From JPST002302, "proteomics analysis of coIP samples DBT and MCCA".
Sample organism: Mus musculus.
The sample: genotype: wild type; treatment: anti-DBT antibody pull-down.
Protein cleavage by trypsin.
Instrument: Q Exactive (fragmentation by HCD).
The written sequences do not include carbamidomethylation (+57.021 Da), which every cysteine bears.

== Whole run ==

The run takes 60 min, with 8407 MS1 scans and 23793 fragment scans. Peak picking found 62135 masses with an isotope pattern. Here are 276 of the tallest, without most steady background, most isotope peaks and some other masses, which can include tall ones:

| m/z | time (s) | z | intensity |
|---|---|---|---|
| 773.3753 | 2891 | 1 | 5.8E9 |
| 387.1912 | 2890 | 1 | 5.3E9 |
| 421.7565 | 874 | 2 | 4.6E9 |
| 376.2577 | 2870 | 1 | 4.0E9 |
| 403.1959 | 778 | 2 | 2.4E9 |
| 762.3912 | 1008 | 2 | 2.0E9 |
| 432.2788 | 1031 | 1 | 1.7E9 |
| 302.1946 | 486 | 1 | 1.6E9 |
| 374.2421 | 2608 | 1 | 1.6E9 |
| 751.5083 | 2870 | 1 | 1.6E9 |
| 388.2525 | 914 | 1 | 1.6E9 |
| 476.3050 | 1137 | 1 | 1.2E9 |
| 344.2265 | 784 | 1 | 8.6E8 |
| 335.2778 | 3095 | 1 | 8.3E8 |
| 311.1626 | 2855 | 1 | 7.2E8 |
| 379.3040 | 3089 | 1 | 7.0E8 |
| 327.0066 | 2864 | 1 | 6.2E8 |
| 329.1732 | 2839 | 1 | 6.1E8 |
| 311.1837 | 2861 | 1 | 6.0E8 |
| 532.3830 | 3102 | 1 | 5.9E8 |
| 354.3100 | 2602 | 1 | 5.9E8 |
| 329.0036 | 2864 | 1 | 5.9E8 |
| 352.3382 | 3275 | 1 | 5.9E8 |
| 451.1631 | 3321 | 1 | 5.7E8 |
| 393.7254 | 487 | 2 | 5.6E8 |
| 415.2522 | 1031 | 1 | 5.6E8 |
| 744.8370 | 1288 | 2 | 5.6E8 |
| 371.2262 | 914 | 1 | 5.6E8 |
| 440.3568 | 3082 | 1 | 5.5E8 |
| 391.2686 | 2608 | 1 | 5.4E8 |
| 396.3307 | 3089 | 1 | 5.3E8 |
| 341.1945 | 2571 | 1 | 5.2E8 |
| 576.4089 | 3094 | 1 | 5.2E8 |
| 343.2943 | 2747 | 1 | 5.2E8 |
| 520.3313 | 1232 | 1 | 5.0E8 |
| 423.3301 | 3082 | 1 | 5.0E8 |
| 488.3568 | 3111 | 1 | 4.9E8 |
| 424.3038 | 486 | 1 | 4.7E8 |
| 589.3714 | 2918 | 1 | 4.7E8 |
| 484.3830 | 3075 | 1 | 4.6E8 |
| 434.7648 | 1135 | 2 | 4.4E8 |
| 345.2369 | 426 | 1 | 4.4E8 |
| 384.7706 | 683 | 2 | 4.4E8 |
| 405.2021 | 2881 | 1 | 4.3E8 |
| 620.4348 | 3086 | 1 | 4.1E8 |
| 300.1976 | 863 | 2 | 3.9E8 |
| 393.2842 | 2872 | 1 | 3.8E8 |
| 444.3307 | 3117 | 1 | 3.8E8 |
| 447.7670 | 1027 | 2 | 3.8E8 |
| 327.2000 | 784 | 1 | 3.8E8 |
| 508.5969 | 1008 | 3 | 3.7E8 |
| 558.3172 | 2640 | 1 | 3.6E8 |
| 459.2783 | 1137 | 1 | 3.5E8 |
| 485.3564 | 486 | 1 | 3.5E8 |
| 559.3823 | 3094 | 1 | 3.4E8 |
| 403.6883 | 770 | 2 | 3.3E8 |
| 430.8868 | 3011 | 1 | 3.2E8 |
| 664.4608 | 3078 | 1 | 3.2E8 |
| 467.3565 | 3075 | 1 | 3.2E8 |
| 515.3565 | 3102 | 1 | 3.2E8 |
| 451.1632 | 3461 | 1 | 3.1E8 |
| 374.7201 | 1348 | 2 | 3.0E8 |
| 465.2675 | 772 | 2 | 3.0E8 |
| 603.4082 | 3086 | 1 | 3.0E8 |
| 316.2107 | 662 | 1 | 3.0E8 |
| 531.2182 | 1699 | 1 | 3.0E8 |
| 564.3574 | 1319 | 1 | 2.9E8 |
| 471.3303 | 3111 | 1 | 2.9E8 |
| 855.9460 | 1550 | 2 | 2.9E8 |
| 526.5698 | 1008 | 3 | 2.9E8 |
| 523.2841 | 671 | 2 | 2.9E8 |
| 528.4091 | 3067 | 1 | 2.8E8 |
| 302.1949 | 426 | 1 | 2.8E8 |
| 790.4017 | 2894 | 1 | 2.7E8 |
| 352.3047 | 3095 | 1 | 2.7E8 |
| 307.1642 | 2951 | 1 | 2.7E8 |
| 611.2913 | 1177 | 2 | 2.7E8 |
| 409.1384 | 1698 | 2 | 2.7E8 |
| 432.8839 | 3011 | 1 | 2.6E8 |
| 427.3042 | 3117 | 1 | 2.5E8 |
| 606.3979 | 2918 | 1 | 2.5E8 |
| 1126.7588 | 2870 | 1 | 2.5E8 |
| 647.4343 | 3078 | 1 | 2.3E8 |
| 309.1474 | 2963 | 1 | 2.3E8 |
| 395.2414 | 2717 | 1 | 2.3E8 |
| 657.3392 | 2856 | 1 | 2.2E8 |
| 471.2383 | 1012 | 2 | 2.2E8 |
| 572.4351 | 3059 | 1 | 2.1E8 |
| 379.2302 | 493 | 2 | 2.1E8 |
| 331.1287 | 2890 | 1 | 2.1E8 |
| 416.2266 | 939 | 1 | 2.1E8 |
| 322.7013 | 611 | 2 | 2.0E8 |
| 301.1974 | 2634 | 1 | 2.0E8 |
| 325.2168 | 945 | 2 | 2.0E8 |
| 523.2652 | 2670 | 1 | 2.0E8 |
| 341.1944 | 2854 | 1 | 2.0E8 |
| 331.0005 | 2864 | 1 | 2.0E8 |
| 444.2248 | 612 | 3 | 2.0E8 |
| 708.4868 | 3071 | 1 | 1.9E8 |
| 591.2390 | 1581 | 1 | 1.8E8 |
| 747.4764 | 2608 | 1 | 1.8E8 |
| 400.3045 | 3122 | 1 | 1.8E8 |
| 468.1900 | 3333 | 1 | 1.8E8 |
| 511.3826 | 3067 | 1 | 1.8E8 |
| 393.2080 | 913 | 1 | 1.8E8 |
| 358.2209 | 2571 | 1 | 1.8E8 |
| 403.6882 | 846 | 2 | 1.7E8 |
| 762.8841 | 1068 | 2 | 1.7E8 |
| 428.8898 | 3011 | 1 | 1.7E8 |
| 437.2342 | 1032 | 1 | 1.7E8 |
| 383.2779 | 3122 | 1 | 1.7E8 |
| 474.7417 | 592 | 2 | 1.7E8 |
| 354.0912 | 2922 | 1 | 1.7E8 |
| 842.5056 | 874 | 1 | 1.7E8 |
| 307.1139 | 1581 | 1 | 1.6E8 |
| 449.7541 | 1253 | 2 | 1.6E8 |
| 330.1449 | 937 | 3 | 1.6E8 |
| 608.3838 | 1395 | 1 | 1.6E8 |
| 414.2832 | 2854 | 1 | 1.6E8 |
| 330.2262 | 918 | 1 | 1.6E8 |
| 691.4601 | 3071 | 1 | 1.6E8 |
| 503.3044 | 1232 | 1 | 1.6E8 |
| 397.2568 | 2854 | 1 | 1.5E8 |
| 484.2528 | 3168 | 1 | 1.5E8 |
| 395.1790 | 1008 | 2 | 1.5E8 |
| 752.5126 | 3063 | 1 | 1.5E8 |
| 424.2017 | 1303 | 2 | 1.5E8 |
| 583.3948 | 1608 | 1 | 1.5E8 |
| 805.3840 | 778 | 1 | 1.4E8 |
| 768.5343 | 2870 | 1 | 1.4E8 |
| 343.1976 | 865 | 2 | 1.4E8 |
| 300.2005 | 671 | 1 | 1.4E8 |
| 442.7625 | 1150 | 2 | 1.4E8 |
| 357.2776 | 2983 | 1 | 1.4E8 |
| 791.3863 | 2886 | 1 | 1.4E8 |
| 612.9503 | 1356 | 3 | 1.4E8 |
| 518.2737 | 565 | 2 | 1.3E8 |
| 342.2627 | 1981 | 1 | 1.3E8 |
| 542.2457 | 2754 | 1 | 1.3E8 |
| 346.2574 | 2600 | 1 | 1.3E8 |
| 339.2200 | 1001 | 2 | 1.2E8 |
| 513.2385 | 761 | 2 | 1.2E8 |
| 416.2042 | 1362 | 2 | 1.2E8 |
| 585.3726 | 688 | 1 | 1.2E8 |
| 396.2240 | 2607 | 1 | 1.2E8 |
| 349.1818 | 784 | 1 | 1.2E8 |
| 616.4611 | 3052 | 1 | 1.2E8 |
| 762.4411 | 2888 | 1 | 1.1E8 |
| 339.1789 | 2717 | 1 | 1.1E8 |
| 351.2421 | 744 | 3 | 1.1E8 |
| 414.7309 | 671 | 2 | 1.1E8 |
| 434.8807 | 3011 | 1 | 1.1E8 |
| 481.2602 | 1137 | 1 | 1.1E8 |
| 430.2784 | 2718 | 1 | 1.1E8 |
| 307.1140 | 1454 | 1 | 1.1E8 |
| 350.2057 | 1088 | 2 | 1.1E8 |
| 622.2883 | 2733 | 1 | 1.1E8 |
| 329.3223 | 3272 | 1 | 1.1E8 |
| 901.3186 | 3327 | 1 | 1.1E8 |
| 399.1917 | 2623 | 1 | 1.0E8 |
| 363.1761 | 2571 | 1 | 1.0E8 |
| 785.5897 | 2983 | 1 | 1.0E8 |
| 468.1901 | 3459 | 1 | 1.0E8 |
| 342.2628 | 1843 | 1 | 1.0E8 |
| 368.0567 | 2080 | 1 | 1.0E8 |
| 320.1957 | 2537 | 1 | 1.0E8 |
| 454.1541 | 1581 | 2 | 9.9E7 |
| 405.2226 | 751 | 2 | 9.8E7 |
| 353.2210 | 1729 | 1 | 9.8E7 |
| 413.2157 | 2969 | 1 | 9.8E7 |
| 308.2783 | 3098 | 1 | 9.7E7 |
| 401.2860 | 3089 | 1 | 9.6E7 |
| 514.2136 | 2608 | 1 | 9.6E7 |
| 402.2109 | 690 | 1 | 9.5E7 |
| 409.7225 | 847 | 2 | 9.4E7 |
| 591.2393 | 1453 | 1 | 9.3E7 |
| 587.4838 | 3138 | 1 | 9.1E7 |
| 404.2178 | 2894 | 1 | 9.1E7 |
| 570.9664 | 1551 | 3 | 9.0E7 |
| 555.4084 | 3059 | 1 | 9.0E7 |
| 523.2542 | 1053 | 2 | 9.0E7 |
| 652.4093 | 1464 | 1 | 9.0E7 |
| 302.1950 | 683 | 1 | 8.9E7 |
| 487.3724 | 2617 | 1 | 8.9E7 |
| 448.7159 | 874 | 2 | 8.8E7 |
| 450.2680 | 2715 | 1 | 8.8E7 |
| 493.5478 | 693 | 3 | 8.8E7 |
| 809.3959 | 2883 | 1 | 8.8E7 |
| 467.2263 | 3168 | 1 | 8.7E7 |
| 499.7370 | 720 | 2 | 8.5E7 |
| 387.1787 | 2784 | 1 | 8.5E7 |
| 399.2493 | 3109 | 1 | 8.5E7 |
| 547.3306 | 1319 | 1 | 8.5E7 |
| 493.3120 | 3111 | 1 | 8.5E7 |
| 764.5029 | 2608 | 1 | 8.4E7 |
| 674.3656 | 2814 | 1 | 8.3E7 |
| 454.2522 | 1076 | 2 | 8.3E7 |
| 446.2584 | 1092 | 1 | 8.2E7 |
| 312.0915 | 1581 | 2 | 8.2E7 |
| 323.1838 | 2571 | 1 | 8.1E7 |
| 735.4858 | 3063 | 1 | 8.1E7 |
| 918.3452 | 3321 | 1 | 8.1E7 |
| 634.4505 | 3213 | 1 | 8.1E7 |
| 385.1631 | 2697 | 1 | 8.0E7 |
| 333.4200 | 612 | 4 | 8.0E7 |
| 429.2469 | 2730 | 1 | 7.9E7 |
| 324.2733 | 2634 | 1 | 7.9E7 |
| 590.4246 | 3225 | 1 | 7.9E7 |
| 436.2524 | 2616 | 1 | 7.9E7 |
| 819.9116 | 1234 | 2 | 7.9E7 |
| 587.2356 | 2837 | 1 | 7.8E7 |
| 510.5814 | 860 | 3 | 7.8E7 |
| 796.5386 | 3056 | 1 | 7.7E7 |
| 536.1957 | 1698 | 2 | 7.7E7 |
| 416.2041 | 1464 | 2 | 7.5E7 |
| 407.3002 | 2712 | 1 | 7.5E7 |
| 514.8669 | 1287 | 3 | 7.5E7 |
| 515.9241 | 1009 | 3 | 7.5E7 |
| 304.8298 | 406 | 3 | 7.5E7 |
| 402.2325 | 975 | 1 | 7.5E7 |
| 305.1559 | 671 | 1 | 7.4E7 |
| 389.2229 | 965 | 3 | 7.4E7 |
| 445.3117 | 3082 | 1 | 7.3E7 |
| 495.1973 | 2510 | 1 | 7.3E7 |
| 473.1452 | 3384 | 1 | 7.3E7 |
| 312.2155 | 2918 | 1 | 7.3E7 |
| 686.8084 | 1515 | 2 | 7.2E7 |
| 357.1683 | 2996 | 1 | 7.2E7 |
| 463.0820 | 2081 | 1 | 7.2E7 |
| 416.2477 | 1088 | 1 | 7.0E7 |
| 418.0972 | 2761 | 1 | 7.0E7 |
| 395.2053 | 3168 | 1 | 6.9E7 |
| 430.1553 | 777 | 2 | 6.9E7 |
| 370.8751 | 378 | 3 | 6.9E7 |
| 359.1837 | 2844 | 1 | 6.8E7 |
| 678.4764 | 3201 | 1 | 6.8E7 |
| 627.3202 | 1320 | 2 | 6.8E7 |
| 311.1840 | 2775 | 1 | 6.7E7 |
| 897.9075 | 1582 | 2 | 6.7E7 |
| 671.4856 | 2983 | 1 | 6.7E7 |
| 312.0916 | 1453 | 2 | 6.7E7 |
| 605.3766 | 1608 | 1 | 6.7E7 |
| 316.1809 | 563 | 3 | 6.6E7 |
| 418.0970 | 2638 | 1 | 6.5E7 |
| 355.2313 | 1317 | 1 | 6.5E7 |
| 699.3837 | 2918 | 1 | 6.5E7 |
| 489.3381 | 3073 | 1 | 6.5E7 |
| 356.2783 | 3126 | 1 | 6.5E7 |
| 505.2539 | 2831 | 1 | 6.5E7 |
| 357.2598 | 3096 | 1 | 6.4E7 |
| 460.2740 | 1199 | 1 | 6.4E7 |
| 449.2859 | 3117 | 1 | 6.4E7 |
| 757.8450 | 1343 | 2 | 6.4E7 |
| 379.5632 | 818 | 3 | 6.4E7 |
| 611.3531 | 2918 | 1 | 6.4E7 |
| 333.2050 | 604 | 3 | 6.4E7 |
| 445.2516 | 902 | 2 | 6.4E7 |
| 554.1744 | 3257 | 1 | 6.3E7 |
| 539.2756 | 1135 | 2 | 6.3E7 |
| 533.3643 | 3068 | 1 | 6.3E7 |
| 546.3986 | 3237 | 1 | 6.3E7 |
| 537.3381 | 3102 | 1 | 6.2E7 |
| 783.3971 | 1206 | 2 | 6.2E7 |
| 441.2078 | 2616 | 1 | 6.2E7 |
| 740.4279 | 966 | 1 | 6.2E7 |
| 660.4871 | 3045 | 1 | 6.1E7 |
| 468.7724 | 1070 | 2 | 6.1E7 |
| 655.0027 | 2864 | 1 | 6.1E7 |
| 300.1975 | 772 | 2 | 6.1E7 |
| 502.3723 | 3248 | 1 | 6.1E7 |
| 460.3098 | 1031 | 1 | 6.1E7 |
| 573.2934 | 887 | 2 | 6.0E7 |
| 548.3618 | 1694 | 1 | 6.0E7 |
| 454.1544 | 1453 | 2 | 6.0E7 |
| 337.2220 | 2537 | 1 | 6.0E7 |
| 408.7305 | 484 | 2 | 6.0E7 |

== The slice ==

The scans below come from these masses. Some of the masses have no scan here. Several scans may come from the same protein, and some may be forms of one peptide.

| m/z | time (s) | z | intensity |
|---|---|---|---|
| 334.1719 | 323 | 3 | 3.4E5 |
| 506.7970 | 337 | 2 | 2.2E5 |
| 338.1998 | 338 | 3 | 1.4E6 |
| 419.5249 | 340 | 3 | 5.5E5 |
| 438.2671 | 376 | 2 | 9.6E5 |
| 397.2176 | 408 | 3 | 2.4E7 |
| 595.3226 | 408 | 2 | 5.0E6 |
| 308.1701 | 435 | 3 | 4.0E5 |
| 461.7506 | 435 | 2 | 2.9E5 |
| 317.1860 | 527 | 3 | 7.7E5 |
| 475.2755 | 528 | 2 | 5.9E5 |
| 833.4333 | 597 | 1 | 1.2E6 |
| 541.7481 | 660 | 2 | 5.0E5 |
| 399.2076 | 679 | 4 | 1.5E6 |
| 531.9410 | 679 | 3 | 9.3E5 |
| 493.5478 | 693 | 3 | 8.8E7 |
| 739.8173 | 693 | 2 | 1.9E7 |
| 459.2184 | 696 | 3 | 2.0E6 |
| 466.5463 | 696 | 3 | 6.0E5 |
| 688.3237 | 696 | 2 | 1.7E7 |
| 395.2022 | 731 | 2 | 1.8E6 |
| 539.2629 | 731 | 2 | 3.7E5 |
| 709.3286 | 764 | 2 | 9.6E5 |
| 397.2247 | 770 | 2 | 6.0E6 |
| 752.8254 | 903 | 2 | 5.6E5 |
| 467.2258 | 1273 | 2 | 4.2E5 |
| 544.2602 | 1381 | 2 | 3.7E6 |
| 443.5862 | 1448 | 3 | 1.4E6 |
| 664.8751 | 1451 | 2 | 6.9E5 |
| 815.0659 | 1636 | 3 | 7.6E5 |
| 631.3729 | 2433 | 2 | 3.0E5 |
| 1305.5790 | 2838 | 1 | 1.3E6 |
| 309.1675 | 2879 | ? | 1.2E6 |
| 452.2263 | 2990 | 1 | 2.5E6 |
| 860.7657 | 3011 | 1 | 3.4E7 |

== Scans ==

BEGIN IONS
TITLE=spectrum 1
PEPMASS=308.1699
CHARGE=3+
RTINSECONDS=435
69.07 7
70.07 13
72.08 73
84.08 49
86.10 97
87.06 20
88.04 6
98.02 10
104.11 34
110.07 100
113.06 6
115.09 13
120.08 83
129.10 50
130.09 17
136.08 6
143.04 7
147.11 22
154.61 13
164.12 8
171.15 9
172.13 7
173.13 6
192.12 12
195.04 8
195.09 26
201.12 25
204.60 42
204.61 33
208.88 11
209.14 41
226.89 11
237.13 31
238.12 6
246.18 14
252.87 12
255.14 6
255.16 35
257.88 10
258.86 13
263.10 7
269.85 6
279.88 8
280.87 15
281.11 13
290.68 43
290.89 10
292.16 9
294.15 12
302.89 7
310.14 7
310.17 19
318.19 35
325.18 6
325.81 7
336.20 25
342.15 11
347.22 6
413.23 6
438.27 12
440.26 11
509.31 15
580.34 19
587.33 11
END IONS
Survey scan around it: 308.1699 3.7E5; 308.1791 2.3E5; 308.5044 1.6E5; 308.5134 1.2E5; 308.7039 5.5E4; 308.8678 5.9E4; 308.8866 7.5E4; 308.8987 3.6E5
Assignments:
- 84.08: K-NH3 immonium
- 86.10: L/I immonium
- 87.06: a1
- 88.04: D immonium
- 129.10: y1-H2O
- 130.09: y1-NH3
- 136.08: Y immonium
- 147.11: y1
- 255.16: y4++
- 290.68: y5++
- 292.16: y2-H2O
- 310.17: y2
- 347.22: y6++
- 438.27: y3
- 509.31: y4
- 580.34: y5
Match: NDIAAKYK 0.99

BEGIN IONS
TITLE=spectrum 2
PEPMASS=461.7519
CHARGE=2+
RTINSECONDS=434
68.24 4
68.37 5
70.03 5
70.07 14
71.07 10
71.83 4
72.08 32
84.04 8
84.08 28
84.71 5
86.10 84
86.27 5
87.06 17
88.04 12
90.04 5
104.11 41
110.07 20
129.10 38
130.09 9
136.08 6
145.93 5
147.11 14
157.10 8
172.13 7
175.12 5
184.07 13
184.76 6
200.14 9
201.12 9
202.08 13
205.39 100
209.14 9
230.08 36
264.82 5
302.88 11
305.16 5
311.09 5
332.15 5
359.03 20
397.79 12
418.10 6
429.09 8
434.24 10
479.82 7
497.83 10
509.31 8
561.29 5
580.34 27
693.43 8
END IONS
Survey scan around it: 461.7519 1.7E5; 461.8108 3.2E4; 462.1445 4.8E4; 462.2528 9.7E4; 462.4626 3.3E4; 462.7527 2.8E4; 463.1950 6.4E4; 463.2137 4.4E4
Same neutral mass as scan 1, at another charge and at about the same time. The peaks in common include scan 1's y1, y4 and y5.
Assignments:
- 84.08: K-NH3 immonium
- 86.10: L/I immonium
- 87.06: a1
- 88.04: D immonium
- 129.10: y1-H2O
- 130.09: y1-NH3
- 136.08: Y immonium
- 147.11: y1
- 202.08: a2
- 230.08: b2
- 434.24: AAKY internal
- 509.31: y4
- 580.34: y5
- 693.43: y6
Match: NDIAAKYK 0.95

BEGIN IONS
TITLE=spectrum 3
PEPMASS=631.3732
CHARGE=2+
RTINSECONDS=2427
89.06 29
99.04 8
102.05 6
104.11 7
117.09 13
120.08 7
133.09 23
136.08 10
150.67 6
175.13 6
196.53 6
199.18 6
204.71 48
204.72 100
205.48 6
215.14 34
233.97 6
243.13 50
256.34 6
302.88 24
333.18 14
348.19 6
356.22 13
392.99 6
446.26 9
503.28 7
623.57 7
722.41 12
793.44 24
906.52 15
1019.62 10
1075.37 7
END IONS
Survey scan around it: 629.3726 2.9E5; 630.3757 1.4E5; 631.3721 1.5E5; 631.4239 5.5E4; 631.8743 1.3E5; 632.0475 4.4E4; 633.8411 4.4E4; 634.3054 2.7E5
Assignments:
- 102.05: E immonium
- 136.08: Y immonium
- 215.14: a2
- 243.13: b2
- 333.18: y3
- 348.19: LAY internal
- 356.22: b3
- 446.26: y4
- 722.41: y6
- 793.44: y7
- 906.52: y8
- 1019.62: y9
Match: LELLAYLLGEK 0.99

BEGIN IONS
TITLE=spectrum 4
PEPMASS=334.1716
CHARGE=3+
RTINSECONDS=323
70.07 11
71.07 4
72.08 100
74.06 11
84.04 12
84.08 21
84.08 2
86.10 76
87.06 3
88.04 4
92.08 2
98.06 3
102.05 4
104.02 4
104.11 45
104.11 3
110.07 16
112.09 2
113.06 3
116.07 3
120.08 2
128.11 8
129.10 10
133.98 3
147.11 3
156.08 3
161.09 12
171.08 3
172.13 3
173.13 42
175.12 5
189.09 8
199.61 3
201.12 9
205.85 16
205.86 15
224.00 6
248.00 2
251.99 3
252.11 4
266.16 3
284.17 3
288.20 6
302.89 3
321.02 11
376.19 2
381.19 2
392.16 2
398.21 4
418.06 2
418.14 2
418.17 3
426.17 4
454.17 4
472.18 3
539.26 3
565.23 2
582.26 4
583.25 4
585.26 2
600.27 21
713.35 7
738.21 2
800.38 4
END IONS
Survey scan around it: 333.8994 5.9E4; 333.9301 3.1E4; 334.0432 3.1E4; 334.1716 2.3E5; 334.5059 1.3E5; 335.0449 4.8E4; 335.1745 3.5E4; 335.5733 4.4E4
Assignments:
- 72.08: V immonium
- 74.06: y1++
- 84.08: K-NH3 immonium
- 86.10: L/I immonium
- 87.06: N immonium
- 88.04: D immonium
- 110.07: H immonium
- 129.10: y1-H2O
- 147.11: y1
- 161.09: TS-CO internal
- 171.08: TS-H2O internal
- 173.13: a2
- 189.09: TS internal
- 199.61: y3++
- 201.12: b2
- 252.11: NH internal
- 266.16: y2-H2O
- 284.17: y2
- 381.19: y3-NH3
- 398.21: y3
- 454.17: SDNH internal
- 582.26: y5-H2O
- 583.25: y5-NH3
- 600.27: y5
- 713.35: y6
- 800.38: y7
Match: VTSLSDNHK 0.99

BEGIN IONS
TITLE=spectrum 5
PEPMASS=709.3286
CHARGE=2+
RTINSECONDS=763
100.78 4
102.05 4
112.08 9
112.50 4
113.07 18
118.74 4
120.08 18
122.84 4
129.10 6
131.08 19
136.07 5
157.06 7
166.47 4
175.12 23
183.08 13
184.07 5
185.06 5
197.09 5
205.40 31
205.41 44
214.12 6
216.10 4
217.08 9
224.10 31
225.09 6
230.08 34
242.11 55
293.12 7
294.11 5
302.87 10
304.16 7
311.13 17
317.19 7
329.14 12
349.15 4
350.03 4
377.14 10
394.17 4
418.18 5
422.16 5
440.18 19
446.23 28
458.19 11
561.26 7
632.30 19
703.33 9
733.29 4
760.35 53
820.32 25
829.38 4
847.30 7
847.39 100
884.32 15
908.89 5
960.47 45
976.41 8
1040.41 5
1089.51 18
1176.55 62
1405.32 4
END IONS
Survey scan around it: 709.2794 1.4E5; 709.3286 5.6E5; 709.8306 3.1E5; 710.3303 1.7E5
Assignments:
- 102.05: E immonium
- 175.12: y1
- 214.12: a2
- 216.10: QS internal
- 217.08: SE internal
- 224.10: b2-H2O
- 225.09: b2-NH3
- 242.11: b2
- 311.13: b3-H2O
- 317.19: y3
- 329.14: b3
- 440.18: b4-H2O
- 446.23: y4
- 458.19: b4
- 561.26: y5
- 632.30: y6
- 703.33: y7
- 760.35: y8
- 829.38: y9-H2O
- 847.39: y9
- 960.47: y10
- 1089.51: y11
- 1176.55: y12
Match: (ac)-AQSELSGAADEAAR 0.70; alternatively other 0.30

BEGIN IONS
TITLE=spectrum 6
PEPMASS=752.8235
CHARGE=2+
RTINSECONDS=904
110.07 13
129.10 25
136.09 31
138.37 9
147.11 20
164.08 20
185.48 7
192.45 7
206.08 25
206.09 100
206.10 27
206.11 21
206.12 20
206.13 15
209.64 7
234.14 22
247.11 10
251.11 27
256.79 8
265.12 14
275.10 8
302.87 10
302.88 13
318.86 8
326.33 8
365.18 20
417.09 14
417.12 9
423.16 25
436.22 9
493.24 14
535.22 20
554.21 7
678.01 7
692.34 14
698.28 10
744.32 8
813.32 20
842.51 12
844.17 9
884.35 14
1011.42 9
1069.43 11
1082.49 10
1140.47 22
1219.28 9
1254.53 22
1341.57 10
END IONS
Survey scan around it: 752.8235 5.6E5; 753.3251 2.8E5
Assignments:
- 110.07: H immonium
- 129.10: y1-H2O
- 136.09: a1
- 147.11: y1
- 164.08: b1
- 234.14: y2
- 251.11: b2
- 365.18: y3
- 423.16: b4
- 436.22: y4
- 493.24: y5
- 535.22: b11++
- 692.34: y7
- 698.28: b7
- 813.32: b8
- 884.35: b9
- 1069.43: b11
- 1082.49: y11
- 1140.47: b12
- 1254.53: y13
- 1341.57: y14
Match: (+26)-HSGDFGADAQGAMSK 0.80; alternatively other 0.20

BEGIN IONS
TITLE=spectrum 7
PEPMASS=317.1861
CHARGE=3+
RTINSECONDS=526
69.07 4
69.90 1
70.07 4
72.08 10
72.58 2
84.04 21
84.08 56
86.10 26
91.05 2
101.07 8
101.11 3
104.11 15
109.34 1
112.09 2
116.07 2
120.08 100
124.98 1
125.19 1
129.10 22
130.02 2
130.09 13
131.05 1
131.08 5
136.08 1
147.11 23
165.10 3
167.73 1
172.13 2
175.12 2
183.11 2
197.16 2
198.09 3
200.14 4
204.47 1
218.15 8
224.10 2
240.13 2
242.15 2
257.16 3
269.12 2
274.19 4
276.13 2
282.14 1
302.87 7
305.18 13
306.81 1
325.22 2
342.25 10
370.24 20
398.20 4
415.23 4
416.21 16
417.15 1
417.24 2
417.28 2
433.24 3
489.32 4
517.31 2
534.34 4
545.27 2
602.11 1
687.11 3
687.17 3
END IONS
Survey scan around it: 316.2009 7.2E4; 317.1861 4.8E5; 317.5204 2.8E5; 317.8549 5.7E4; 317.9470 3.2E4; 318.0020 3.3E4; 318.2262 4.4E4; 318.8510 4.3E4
Assignments:
- 84.04: Q-NH3 immonium
- 84.08: K-NH3 immonium
- 86.10: L/I immonium
- 101.07: Q immonium
- 101.11: a1
- 120.08: b3-H2O++
- 129.10: y1-H2O
- 130.09: y1-NH3
- 147.11: y1
- 183.11: b2-NH3
- 200.14: b2
- 218.15: y2
- 240.13: b3-NH3
- 242.15: AGI internal
- 257.16: b3
- 276.13: FQ internal
- 282.14: y5-NH3++
- 305.18: y3
- 342.25: a4
- 370.24: b4
- 415.23: y4-H2O
- 416.21: y4-NH3
- 433.24: y4
- 489.32: a5
- 517.31: b5
Match: KAGIFQSAK 0.99

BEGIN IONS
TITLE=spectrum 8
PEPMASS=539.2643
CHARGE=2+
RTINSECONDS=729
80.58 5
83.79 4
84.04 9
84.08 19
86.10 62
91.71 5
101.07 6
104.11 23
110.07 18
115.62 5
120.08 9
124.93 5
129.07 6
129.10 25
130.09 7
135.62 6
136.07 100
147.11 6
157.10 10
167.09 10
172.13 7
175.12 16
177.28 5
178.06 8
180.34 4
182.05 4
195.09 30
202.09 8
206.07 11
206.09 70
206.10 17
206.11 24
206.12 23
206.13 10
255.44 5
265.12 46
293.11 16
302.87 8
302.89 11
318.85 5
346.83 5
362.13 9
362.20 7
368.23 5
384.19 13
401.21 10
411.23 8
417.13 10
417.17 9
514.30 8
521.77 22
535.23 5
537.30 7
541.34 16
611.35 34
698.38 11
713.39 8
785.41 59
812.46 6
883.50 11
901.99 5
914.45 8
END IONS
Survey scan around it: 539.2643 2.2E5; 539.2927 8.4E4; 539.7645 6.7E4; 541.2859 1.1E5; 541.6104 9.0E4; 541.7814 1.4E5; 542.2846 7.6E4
Assignments:
- 84.04: E-H2O immonium
- 86.10: L/I immonium
- 136.07: Y immonium
- 175.12: y1
- 265.12: a2
- 293.11: b2
- 362.13: b3-H2O
- 384.19: y3-NH3
- 401.21: y3
- 514.30: y4
- 611.35: y5
- 698.38: y6
- 785.41: y7
- 914.45: y8
Match: YESSPLPQ(deam)R 0.95

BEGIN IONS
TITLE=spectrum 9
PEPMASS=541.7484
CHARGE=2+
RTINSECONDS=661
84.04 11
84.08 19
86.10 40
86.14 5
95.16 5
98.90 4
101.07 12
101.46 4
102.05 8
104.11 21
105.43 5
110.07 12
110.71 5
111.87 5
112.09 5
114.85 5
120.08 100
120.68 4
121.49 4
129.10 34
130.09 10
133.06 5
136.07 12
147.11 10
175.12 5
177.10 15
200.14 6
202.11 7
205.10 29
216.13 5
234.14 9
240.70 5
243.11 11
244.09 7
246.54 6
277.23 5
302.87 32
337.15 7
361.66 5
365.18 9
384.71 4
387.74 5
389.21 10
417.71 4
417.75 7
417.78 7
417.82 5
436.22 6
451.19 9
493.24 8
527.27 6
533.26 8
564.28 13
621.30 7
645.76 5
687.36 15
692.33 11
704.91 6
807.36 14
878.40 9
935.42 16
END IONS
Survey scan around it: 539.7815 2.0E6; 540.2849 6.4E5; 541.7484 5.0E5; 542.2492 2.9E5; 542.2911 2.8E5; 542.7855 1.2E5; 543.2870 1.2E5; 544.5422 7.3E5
Assignments:
- 84.04: Q-NH3 immonium
- 84.08: K-NH3 immonium
- 101.07: Q immonium
- 120.08: F immonium
- 129.10: y1-H2O
- 130.09: y1-NH3
- 147.11: y1
- 177.10: a2
- 205.10: b2
- 216.13: y2-H2O
- 234.14: y2
- 244.09: GAD internal
- 365.18: y3
- 436.22: y4
- 493.24: y5
- 621.30: y6
- 692.33: y7
- 807.36: y8
- 878.40: y9
- 935.42: y10
Match: FGADAQGAMSK 0.99

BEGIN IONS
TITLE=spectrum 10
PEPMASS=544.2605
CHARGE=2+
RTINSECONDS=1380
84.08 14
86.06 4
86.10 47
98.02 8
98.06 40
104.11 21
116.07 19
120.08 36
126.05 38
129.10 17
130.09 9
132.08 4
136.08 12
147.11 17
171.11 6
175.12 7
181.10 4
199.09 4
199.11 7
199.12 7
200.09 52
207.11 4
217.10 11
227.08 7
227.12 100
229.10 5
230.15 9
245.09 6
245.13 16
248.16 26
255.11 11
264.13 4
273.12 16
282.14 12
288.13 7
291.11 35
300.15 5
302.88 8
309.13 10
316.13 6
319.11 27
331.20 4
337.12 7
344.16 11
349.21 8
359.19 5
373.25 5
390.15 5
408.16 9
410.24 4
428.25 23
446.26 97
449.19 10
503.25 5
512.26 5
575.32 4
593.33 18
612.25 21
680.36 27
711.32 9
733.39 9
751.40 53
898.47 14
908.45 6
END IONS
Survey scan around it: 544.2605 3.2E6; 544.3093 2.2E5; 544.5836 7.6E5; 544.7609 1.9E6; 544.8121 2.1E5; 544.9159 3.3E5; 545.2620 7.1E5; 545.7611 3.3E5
Assignments:
- 84.08: K-NH3 immonium
- 120.08: F immonium
- 129.10: y1-H2O
- 130.09: y1-NH3
- 147.11: y1
- 230.15: y2-H2O
- 248.16: y2
- 273.12: b2-CH4SO
- 282.14: PTT-H2O internal
- 300.15: PTT internal
- 309.13: a2
- 319.11: b2-H2O
- 331.20: y3-H2O
- 337.12: b2
- 344.16: b3-CH4SO
- 349.21: y3
- 390.15: b3-H2O
- 408.16: b3
- 428.25: y4-H2O
- 446.26: y4
- 512.26: p-CH4SO++
- 575.32: y5-H2O
- 593.33: y5
- 680.36: y6
- 733.39: y7-H2O
- 751.40: y7
- 898.47: y8
Match: (ac)-M(ox)FASFPTTK 0.90

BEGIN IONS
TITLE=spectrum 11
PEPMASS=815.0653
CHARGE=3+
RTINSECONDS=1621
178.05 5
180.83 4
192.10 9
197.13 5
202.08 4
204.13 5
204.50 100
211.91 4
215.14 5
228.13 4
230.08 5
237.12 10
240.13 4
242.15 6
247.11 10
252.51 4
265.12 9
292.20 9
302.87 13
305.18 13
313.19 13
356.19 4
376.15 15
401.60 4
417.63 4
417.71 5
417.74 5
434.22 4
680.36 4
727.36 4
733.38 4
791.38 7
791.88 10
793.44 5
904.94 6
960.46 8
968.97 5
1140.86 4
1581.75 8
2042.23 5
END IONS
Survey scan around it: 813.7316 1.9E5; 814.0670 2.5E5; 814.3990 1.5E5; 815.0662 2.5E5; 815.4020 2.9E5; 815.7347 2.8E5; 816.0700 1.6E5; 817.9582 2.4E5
Assignments:
- 204.13: y2
- 237.12: a2
- 247.11: b2-H2O
- 265.12: b2
- 305.18: y3
- 376.15: b3-H2O
- 434.22: y4
- 680.36: y6
- 791.38: y14++
- 791.88: y14++ isotope
- 793.44: y7
- 904.94: y16++
- 960.46: y17-NH3++
- 968.97: y17++
- 1581.75: y14
Match: YTELQNLGETDEEKLFVETGK 0.90

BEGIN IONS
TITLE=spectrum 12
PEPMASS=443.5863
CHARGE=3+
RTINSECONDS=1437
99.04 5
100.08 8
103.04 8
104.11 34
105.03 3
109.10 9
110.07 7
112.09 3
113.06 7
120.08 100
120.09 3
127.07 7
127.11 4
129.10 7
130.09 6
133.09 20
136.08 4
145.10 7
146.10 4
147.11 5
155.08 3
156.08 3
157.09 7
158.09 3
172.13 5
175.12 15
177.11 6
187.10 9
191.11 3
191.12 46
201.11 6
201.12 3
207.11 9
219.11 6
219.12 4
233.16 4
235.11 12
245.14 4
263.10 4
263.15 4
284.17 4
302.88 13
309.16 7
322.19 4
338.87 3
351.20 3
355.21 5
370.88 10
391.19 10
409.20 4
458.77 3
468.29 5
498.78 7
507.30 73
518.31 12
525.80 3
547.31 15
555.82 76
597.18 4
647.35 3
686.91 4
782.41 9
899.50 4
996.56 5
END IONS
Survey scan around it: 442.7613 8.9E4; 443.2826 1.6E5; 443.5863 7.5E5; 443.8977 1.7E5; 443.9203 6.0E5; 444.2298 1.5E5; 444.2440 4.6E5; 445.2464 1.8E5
Assignments:
- 112.09: R-NH3 immonium
- 120.08: F immonium
- 158.09: y1-NH3
- 175.12: y1
- 191.12: a2
- 219.11: b2
- 322.19: y2
- 370.88: y9+++
- 458.77: y7++
- 498.78: y8-NH3++
- 507.30: y8++
- 518.31: y4
- 547.31: y9-NH3++
- 555.82: y9++
- 647.35: y5
- 899.50: y7-NH3
- 996.56: y8-NH3
Match: AFPPLREPVFR 0.99

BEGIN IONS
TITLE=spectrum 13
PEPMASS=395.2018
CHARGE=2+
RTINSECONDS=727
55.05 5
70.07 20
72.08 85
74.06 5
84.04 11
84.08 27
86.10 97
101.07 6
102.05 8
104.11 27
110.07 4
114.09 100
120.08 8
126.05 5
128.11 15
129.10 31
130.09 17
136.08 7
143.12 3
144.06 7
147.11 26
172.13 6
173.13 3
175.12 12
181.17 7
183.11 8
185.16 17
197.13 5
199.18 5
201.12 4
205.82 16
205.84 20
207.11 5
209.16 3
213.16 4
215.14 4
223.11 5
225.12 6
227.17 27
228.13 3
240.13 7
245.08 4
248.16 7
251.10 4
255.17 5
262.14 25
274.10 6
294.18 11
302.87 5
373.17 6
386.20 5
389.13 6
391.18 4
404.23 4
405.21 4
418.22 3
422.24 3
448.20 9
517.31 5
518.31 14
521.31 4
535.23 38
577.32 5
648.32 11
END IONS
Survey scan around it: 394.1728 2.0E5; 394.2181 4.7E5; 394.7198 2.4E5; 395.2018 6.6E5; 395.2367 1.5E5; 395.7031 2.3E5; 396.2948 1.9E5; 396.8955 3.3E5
Assignments:
- 72.08: V immonium
- 84.04: E-H2O immonium
- 84.08: K-NH3 immonium
- 86.10: L/I immonium
- 102.05: E immonium
- 114.09: a1
- 129.10: y1-H2O
- 130.09: y1-NH3
- 147.11: y1
- 173.13: LS-CO internal
- 183.11: LS-H2O internal
- 201.12: LS internal
- 227.17: a2
- 245.08: ED internal
- 255.17: b2
- 262.14: y2
- 274.10: SGE internal
- 373.17: y3-H2O
- 389.13: SGED internal
- 391.18: y3
- 448.20: y4
- 535.23: y5
- 648.32: y6
Match: (ac)-VLSGEDK 0.99

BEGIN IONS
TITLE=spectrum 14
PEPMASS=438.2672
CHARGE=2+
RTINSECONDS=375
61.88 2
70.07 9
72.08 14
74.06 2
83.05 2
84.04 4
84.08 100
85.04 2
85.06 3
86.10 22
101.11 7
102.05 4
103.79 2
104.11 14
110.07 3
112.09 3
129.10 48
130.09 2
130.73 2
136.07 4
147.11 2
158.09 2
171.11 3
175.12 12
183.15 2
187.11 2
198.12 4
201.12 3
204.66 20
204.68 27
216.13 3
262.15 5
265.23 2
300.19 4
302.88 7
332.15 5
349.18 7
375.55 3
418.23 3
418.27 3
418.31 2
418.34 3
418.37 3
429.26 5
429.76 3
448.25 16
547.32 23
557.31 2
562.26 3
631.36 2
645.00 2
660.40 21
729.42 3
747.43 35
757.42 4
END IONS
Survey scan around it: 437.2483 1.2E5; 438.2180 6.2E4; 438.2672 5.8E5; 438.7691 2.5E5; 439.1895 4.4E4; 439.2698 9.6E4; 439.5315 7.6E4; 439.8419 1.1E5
Assignments:
- 72.08: V immonium
- 84.08: K-NH3 immonium
- 86.10: L/I immonium
- 101.11: a1
- 112.09: R-NH3 immonium
- 158.09: y1-NH3
- 175.12: y1
- 198.12: b2-H2O
- 216.13: b2
- 262.15: y2
- 300.19: SLV internal
- 332.15: y3-NH3
- 349.18: y3
- 429.26: p-H2O++
- 429.76: p-NH3++
- 448.25: y4
- 547.32: y5
- 660.40: y6
- 729.42: y7-H2O
- 747.43: y7
Match: KSLVVSSR 0.99

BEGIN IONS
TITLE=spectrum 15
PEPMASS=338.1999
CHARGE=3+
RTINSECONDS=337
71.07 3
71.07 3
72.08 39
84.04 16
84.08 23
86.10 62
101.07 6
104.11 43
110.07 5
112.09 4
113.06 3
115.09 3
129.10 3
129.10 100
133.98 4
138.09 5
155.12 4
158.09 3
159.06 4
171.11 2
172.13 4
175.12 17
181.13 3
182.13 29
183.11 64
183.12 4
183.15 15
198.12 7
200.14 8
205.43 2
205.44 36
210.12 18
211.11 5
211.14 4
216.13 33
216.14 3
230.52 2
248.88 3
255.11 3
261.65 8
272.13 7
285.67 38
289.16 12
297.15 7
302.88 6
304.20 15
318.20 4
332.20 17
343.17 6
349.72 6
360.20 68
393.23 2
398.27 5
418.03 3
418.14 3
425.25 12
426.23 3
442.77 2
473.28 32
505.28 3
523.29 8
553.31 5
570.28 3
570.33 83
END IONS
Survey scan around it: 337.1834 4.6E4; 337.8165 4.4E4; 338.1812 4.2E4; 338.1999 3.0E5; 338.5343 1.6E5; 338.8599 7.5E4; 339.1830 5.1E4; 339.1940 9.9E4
Assignments:
- 72.08: V immonium
- 84.04: Q-NH3 immonium
- 84.08: K-NH3 immonium
- 86.10: L/I immonium
- 101.07: a1
- 112.09: R-NH3 immonium
- 158.09: y1-NH3
- 175.12: y1
- 183.15: PL-CO internal
- 198.12: SK-H2O internal
- 200.14: a2
- 210.12: b2-H2O
- 211.11: b2-NH3
- 211.14: PL internal
- 216.13: SK internal
- 261.65: b5-H2O++
- 272.13: y2-NH3
- 285.67: y5++
- 289.16: y2
- 297.15: b3-H2O
- 318.20: b6-H2O++
- 332.20: p-H2O+++
- 343.17: y3-NH3
- 349.72: y6++
- 360.20: y3
- 393.23: y7++
- 425.25: b4-H2O
- 426.23: b4-NH3
- 442.77: y8++
- 473.28: y4
- 523.29: b5-NH3
- 553.31: y5-NH3
- 570.33: y5
Match: QVSKPLANR 0.99

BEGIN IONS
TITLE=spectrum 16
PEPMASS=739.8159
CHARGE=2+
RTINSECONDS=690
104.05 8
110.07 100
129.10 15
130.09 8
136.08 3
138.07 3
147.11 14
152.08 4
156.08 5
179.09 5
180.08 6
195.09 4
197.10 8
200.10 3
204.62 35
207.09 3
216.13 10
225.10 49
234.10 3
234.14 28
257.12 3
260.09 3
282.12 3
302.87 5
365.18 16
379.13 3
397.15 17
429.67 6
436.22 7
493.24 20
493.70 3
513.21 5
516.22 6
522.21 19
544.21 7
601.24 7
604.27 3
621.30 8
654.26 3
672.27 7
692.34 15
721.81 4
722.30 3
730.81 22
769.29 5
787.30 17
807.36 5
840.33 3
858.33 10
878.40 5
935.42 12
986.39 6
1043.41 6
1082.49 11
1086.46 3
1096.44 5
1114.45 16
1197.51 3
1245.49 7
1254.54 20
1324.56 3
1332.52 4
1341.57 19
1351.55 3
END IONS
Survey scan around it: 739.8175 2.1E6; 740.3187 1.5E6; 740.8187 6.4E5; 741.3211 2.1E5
Relative to scan 9, the neutral mass is about 396.14 Da heavier. Shared peaks include scan 9's y3, y4, y5, y6, y7, y8, y9 and y10. Shifted by that mass: that scan's b2 to 601.24 (b6 here).
Assignments:
- 104.05: M immonium
- 110.07: H immonium
- 129.10: y1-H2O
- 130.09: y1-NH3
- 147.11: y1
- 197.10: a2
- 200.10: AQ internal
- 207.09: b2-H2O
- 216.13: y2-H2O
- 225.10: b2
- 234.14: y2
- 257.12: AQG internal
- 260.09: SGD internal
- 282.12: b3
- 365.18: y3
- 379.13: b4-H2O
- 397.15: b4
- 429.67: b9++
- 436.22: y4
- 493.24: y5
- 493.70: b10++
- 513.21: b11-H2O++
- 516.22: a5
- 522.21: b11++
- 544.21: b5
- 601.24: b6
- 604.27: y6-NH3
- 621.30: y6
- 654.26: b7-H2O
- 672.27: b7
- 692.34: y7
- 730.81: p-H2O++
- 769.29: b8-H2O
- 787.30: b8
- 807.36: y8
- 840.33: b9-H2O
- 858.33: b9
- 878.40: y9
- 935.42: y10
- 986.39: b10
- 1043.41: b11
- 1082.49: y11
- 1086.46: a12
- 1096.44: b12-H2O
- 1114.45: b12
- 1197.51: y12
- 1245.49: b13
- 1254.54: y13
- 1332.52: b14
- 1341.57: y14
Match: HSGDFGADAQGAMSK 0.99

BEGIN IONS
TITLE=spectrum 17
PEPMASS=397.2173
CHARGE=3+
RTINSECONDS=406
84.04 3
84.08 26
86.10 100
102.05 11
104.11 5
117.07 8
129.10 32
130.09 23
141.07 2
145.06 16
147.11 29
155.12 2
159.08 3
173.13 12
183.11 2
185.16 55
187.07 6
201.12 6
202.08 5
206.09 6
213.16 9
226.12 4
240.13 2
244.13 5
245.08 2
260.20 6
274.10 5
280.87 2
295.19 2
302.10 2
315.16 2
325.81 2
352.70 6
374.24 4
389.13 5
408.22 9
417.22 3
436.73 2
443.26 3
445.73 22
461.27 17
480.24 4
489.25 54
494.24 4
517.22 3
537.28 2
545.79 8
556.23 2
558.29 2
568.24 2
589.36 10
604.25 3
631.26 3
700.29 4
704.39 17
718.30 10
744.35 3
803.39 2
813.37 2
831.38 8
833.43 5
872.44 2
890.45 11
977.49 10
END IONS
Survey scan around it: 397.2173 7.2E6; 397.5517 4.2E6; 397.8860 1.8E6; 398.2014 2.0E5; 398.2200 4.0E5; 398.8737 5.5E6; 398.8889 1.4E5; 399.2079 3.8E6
Assignments:
- 84.04: E-H2O immonium
- 84.08: K-NH3 immonium
- 86.10: L/I immonium
- 102.05: E immonium
- 117.07: SG-CO internal
- 129.10: y1-H2O
- 130.09: y1-NH3
- 145.06: SG internal
- 147.11: y1
- 159.08: GE-CO internal
- 173.13: LS-CO internal
- 183.11: LS-H2O internal
- 185.16: a2
- 187.07: GE internal
- 201.12: LS internal
- 202.08: SN internal
- 213.16: b2
- 244.13: DK internal
- 245.08: ED internal
- 260.20: y2
- 274.10: SGE internal
- 295.19: y5++
- 302.10: GED internal
- 315.16: SNI internal
- 352.70: y6++
- 374.24: y3
- 389.13: SGED internal
- 408.22: y7-H2O++
- 417.22: y7++
- 436.73: y8-H2O++
- 443.26: y4-H2O
- 445.73: y8++
- 461.27: y4
- 480.24: y9-H2O++
- 489.25: y9++
- 545.79: y10++
- 589.36: y5
- 704.39: y6
- 833.43: y7
- 872.44: y8-H2O
- 890.45: y8
- 977.49: y9
Match: VLSGEDKSNIK 0.99

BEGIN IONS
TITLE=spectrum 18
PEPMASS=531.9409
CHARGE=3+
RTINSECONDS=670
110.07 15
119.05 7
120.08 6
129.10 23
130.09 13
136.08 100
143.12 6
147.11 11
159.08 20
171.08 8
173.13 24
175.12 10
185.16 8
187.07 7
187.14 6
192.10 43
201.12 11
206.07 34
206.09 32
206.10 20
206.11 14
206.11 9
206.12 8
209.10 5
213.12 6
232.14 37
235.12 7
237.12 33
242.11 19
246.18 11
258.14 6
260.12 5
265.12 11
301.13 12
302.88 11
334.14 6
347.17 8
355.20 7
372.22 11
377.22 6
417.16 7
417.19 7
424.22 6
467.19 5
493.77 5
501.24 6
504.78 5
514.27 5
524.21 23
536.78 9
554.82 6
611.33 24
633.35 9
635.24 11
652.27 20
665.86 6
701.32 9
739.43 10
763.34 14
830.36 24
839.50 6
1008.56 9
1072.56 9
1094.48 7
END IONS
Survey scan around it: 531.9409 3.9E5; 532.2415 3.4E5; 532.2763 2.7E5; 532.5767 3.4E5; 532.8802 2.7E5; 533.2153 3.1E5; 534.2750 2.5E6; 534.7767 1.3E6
Assignments:
- 110.07: H immonium
- 129.10: y1-H2O
- 130.09: y1-NH3
- 136.08: Y immonium
- 147.11: y1
- 237.12: a2
- 242.11: TSA-H2O internal
- 246.18: y2
- 258.14: SAV internal
- 260.12: TSA internal
- 265.12: b2
- 334.14: b3-H2O
- 377.22: y3
- 504.78: y9-CH4SO++
- 514.27: y4
- 536.78: y9++
- 611.33: y5
- 739.43: y6
- 1008.56: y9-CH4SO
- 1072.56: y9
Match: YTSAVSM(ox)VKPHMVK 0.99

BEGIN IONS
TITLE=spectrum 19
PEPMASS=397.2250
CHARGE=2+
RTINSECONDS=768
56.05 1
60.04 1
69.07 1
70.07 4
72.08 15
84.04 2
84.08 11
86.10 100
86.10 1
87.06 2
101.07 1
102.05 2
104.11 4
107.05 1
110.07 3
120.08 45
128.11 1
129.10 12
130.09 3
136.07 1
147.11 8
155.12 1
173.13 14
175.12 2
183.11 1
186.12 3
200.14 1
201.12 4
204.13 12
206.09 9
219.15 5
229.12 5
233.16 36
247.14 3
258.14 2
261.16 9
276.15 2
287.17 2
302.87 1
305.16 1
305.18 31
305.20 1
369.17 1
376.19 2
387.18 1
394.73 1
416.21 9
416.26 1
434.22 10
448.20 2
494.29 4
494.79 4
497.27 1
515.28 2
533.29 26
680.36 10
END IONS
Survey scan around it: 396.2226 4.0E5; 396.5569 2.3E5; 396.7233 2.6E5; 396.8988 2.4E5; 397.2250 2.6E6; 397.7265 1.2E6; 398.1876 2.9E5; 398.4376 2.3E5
Against scan 11, the neutral mass is about 1649.74 Da lighter. The peaks in common include scan 11's y2, y3, y4 and y6.
Assignments:
- 72.08: V immonium
- 84.04: E-H2O immonium
- 84.08: K-NH3 immonium
- 86.10: L/I immonium
- 102.05: E immonium
- 120.08: F immonium
- 129.10: y1-H2O
- 130.09: y1-NH3
- 147.11: y1
- 186.12: y2-H2O
- 201.12: VE-CO internal
- 204.13: y2
- 219.15: FV-CO internal
- 229.12: VE internal
- 233.16: a2
- 247.14: FV internal
- 258.14: y5-H2O++
- 261.16: b2
- 287.17: y3-H2O
- 305.18: y3
- 376.19: FVE internal
- 387.18: VETG internal
- 416.21: y4-H2O
- 434.22: y4
- 515.28: y5-H2O
- 533.29: y5
- 680.36: y6
Match: LFVETGK 0.99

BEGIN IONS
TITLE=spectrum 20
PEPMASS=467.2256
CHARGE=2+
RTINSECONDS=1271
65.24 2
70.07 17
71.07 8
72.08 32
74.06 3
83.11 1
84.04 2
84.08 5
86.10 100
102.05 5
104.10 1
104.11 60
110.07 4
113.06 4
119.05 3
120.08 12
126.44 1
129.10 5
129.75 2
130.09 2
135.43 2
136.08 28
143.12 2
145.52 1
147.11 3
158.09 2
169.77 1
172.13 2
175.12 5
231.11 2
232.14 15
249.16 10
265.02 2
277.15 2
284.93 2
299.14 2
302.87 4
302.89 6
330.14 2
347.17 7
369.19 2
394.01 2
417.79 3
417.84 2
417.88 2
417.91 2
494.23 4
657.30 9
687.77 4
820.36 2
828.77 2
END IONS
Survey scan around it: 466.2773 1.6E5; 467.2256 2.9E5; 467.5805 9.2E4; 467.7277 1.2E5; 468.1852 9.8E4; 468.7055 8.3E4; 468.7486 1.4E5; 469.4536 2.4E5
Assignments:
- 86.10: L/I immonium
- 120.08: F immonium
- 136.08: Y immonium
- 158.09: y1-NH3
- 175.12: y1
- 232.14: y2
- 249.16: a2
- 277.15: b2
- 330.14: y3-NH3
- 347.17: y3
- 494.23: y4
- 657.30: y5
- 820.36: y6
Match: LYYFN(deam)GR 0.99

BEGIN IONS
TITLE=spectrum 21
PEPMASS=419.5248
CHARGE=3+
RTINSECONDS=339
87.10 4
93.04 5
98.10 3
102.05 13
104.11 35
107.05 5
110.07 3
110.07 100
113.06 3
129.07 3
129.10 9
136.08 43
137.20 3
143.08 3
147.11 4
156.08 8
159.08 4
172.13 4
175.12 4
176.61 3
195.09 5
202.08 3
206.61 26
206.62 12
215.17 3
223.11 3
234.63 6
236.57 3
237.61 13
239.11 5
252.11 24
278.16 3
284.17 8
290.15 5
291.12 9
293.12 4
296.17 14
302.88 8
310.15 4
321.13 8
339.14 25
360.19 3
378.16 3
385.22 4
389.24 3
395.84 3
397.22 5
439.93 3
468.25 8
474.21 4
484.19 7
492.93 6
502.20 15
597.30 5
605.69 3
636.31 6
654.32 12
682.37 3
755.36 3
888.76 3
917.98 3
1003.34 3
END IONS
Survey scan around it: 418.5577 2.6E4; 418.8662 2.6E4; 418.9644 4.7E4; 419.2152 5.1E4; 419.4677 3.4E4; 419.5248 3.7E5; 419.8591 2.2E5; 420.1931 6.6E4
Assignments:
- 102.05: E immonium
- 129.10: y1-H2O
- 147.11: y1
- 234.63: y4++
- 378.16: y7++
- 468.25: y4
Match: TSAEIDGDFSSK 0.85; alternatively other 0.15

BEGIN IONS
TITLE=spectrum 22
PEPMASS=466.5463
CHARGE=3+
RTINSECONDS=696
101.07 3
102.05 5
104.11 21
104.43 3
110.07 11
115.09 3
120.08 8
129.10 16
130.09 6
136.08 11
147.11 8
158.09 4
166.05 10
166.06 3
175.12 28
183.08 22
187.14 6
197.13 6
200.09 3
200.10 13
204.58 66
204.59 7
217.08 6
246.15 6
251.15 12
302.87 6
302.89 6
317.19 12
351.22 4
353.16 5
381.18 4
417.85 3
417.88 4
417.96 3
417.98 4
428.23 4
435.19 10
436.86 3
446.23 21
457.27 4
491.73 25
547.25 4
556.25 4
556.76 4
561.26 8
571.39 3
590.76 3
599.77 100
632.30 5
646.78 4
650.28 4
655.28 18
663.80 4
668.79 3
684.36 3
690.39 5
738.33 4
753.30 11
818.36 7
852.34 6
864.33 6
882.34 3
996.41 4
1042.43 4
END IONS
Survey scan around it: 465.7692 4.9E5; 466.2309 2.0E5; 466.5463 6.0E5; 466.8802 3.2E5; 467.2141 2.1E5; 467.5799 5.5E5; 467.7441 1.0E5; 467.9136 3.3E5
Assignments: nothing assigned
Match: no peptide assigned

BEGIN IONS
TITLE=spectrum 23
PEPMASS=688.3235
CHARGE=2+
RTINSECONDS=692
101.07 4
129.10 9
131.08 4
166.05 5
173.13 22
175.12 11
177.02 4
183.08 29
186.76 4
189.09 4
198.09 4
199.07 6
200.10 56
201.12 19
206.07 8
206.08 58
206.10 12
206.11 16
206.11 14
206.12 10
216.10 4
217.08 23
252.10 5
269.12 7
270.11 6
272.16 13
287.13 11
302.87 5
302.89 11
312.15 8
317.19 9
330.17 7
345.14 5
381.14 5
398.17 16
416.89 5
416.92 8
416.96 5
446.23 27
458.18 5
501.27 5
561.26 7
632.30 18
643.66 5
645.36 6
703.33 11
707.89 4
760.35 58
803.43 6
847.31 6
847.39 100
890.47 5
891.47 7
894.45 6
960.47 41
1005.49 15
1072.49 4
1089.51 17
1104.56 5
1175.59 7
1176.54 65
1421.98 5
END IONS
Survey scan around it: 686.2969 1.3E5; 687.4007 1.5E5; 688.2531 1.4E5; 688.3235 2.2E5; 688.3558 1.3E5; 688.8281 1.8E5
Assignments:
- 101.07: Q immonium
- 173.13: LS-CO internal
- 175.12: y1
- 183.08: b2-NH3
- 189.09: SE-CO internal
- 198.09: QS-H2O internal
- 199.07: SE-H2O internal
- 200.10: b2
- 201.12: LS internal
- 216.10: QS internal
- 217.08: SE internal
- 269.12: b3-H2O
- 270.11: b3-NH3
- 287.13: b3
- 312.15: SEL-H2O internal
- 317.19: y3
- 330.17: SEL internal
- 345.14: QSE internal
- 398.17: b4-H2O
- 446.23: y4
- 561.26: y5
- 632.30: y6
- 703.33: y7
- 760.35: y8
- 847.39: y9
- 960.47: y10
- 1072.49: y11-NH3
- 1089.51: y11
- 1176.54: y12
Match: AQSELSGAADEAAR 0.99

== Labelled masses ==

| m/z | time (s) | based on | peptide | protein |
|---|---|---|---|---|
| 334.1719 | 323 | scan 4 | VTSLSDNHK | Maip1 |
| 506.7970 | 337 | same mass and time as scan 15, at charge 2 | QVSKPLANR | Opa3 |
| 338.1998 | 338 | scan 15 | QVSKPLANR | Opa3 |
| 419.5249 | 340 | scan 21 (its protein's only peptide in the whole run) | TSAEIDGDFSSK | Myo9b (rests on one peptide) |
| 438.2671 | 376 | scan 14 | KSLVVSSR | Coq10a |
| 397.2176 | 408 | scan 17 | VLSGEDKSNIK | Hba (or a close relative) |
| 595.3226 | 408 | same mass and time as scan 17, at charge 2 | VLSGEDKSNIK | Hba (or a close relative) |
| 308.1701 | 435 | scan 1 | NDIAAKYK | Mb |
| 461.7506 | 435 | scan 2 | NDIAAKYK | Mb |
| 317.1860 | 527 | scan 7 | KAGIFQSAK | Cox6c |
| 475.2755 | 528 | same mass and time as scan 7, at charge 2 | KAGIFQSAK | Cox6c |
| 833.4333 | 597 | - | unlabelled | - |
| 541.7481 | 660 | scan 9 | FGADAQGAMSK | Mb |
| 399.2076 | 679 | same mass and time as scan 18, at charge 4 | YTSAVSM(ox)VKPHMVK | Coq10a |
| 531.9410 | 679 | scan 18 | YTSAVSM(ox)VKPHMVK | Coq10a |
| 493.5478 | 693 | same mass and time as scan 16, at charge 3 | HSGDFGADAQGAMSK | Mb |
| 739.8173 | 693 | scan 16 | HSGDFGADAQGAMSK | Mb |
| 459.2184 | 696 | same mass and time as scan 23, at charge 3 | AQSELSGAADEAAR | Atp5f1d |
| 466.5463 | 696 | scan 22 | unlabelled | - |
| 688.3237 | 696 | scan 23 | AQSELSGAADEAAR | Atp5f1d |
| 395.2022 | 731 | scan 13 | (ac)-VLSGEDK | Hba (or a close relative) |
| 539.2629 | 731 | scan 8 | YESSPLPQ(deam)R | Tmem126a |
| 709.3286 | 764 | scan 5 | (ac)-AQSELSGAADEAAR (uncertain) | Atp5f1d, if the peptide is right |
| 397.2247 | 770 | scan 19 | LFVETGK | Mrps23 |
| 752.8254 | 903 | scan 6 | (+26)-HSGDFGADAQGAMSK (uncertain) | Mb, if the peptide is right |
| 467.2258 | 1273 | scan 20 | LYYFN(deam)GR | Gsta4 |
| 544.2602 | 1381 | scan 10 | (ac)-M(ox)FASFPTTK | Hba (or a close relative) |
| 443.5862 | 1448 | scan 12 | AFPPLREPVFR | Mrps23 |
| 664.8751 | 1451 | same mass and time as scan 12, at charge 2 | AFPPLREPVFR | Mrps23 |
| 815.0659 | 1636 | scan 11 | YTELQNLGETDEEKLFVETGK | Mrps23 |
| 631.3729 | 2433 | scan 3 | LELLAYLLGEK | Gstk1 |
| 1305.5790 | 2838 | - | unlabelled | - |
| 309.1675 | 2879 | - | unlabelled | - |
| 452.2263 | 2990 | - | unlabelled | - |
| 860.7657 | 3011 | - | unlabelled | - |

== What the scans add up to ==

- Scans 1, 2, 9 and 16: 3 peptides of Myoglobin (Mb, P04247). These scans cover residues 120-134 and 141-148 of its 154 residues. Scan 6 may belong here too.
- Scans 10, 13 and 17: 3 peptides of Hemoglobin subunit alpha (Hba, P01942). These scans cover residues 2-12 and 33-41 of its 142 residues.
- Scans 11, 12 and 19: 3 peptides of Small ribosomal subunit protein mS23 (Mrps23, Q8VE22). These scans cover residues 37-47 and 103-123 of its 177 residues.
- Scans 14 and 18: 2 peptides of Coenzyme Q-binding protein COQ10 homolog B, mitochondrial (Coq10a, E9Q3H6). These scans cover residues 131-138 and 157-170 of its 259 residues.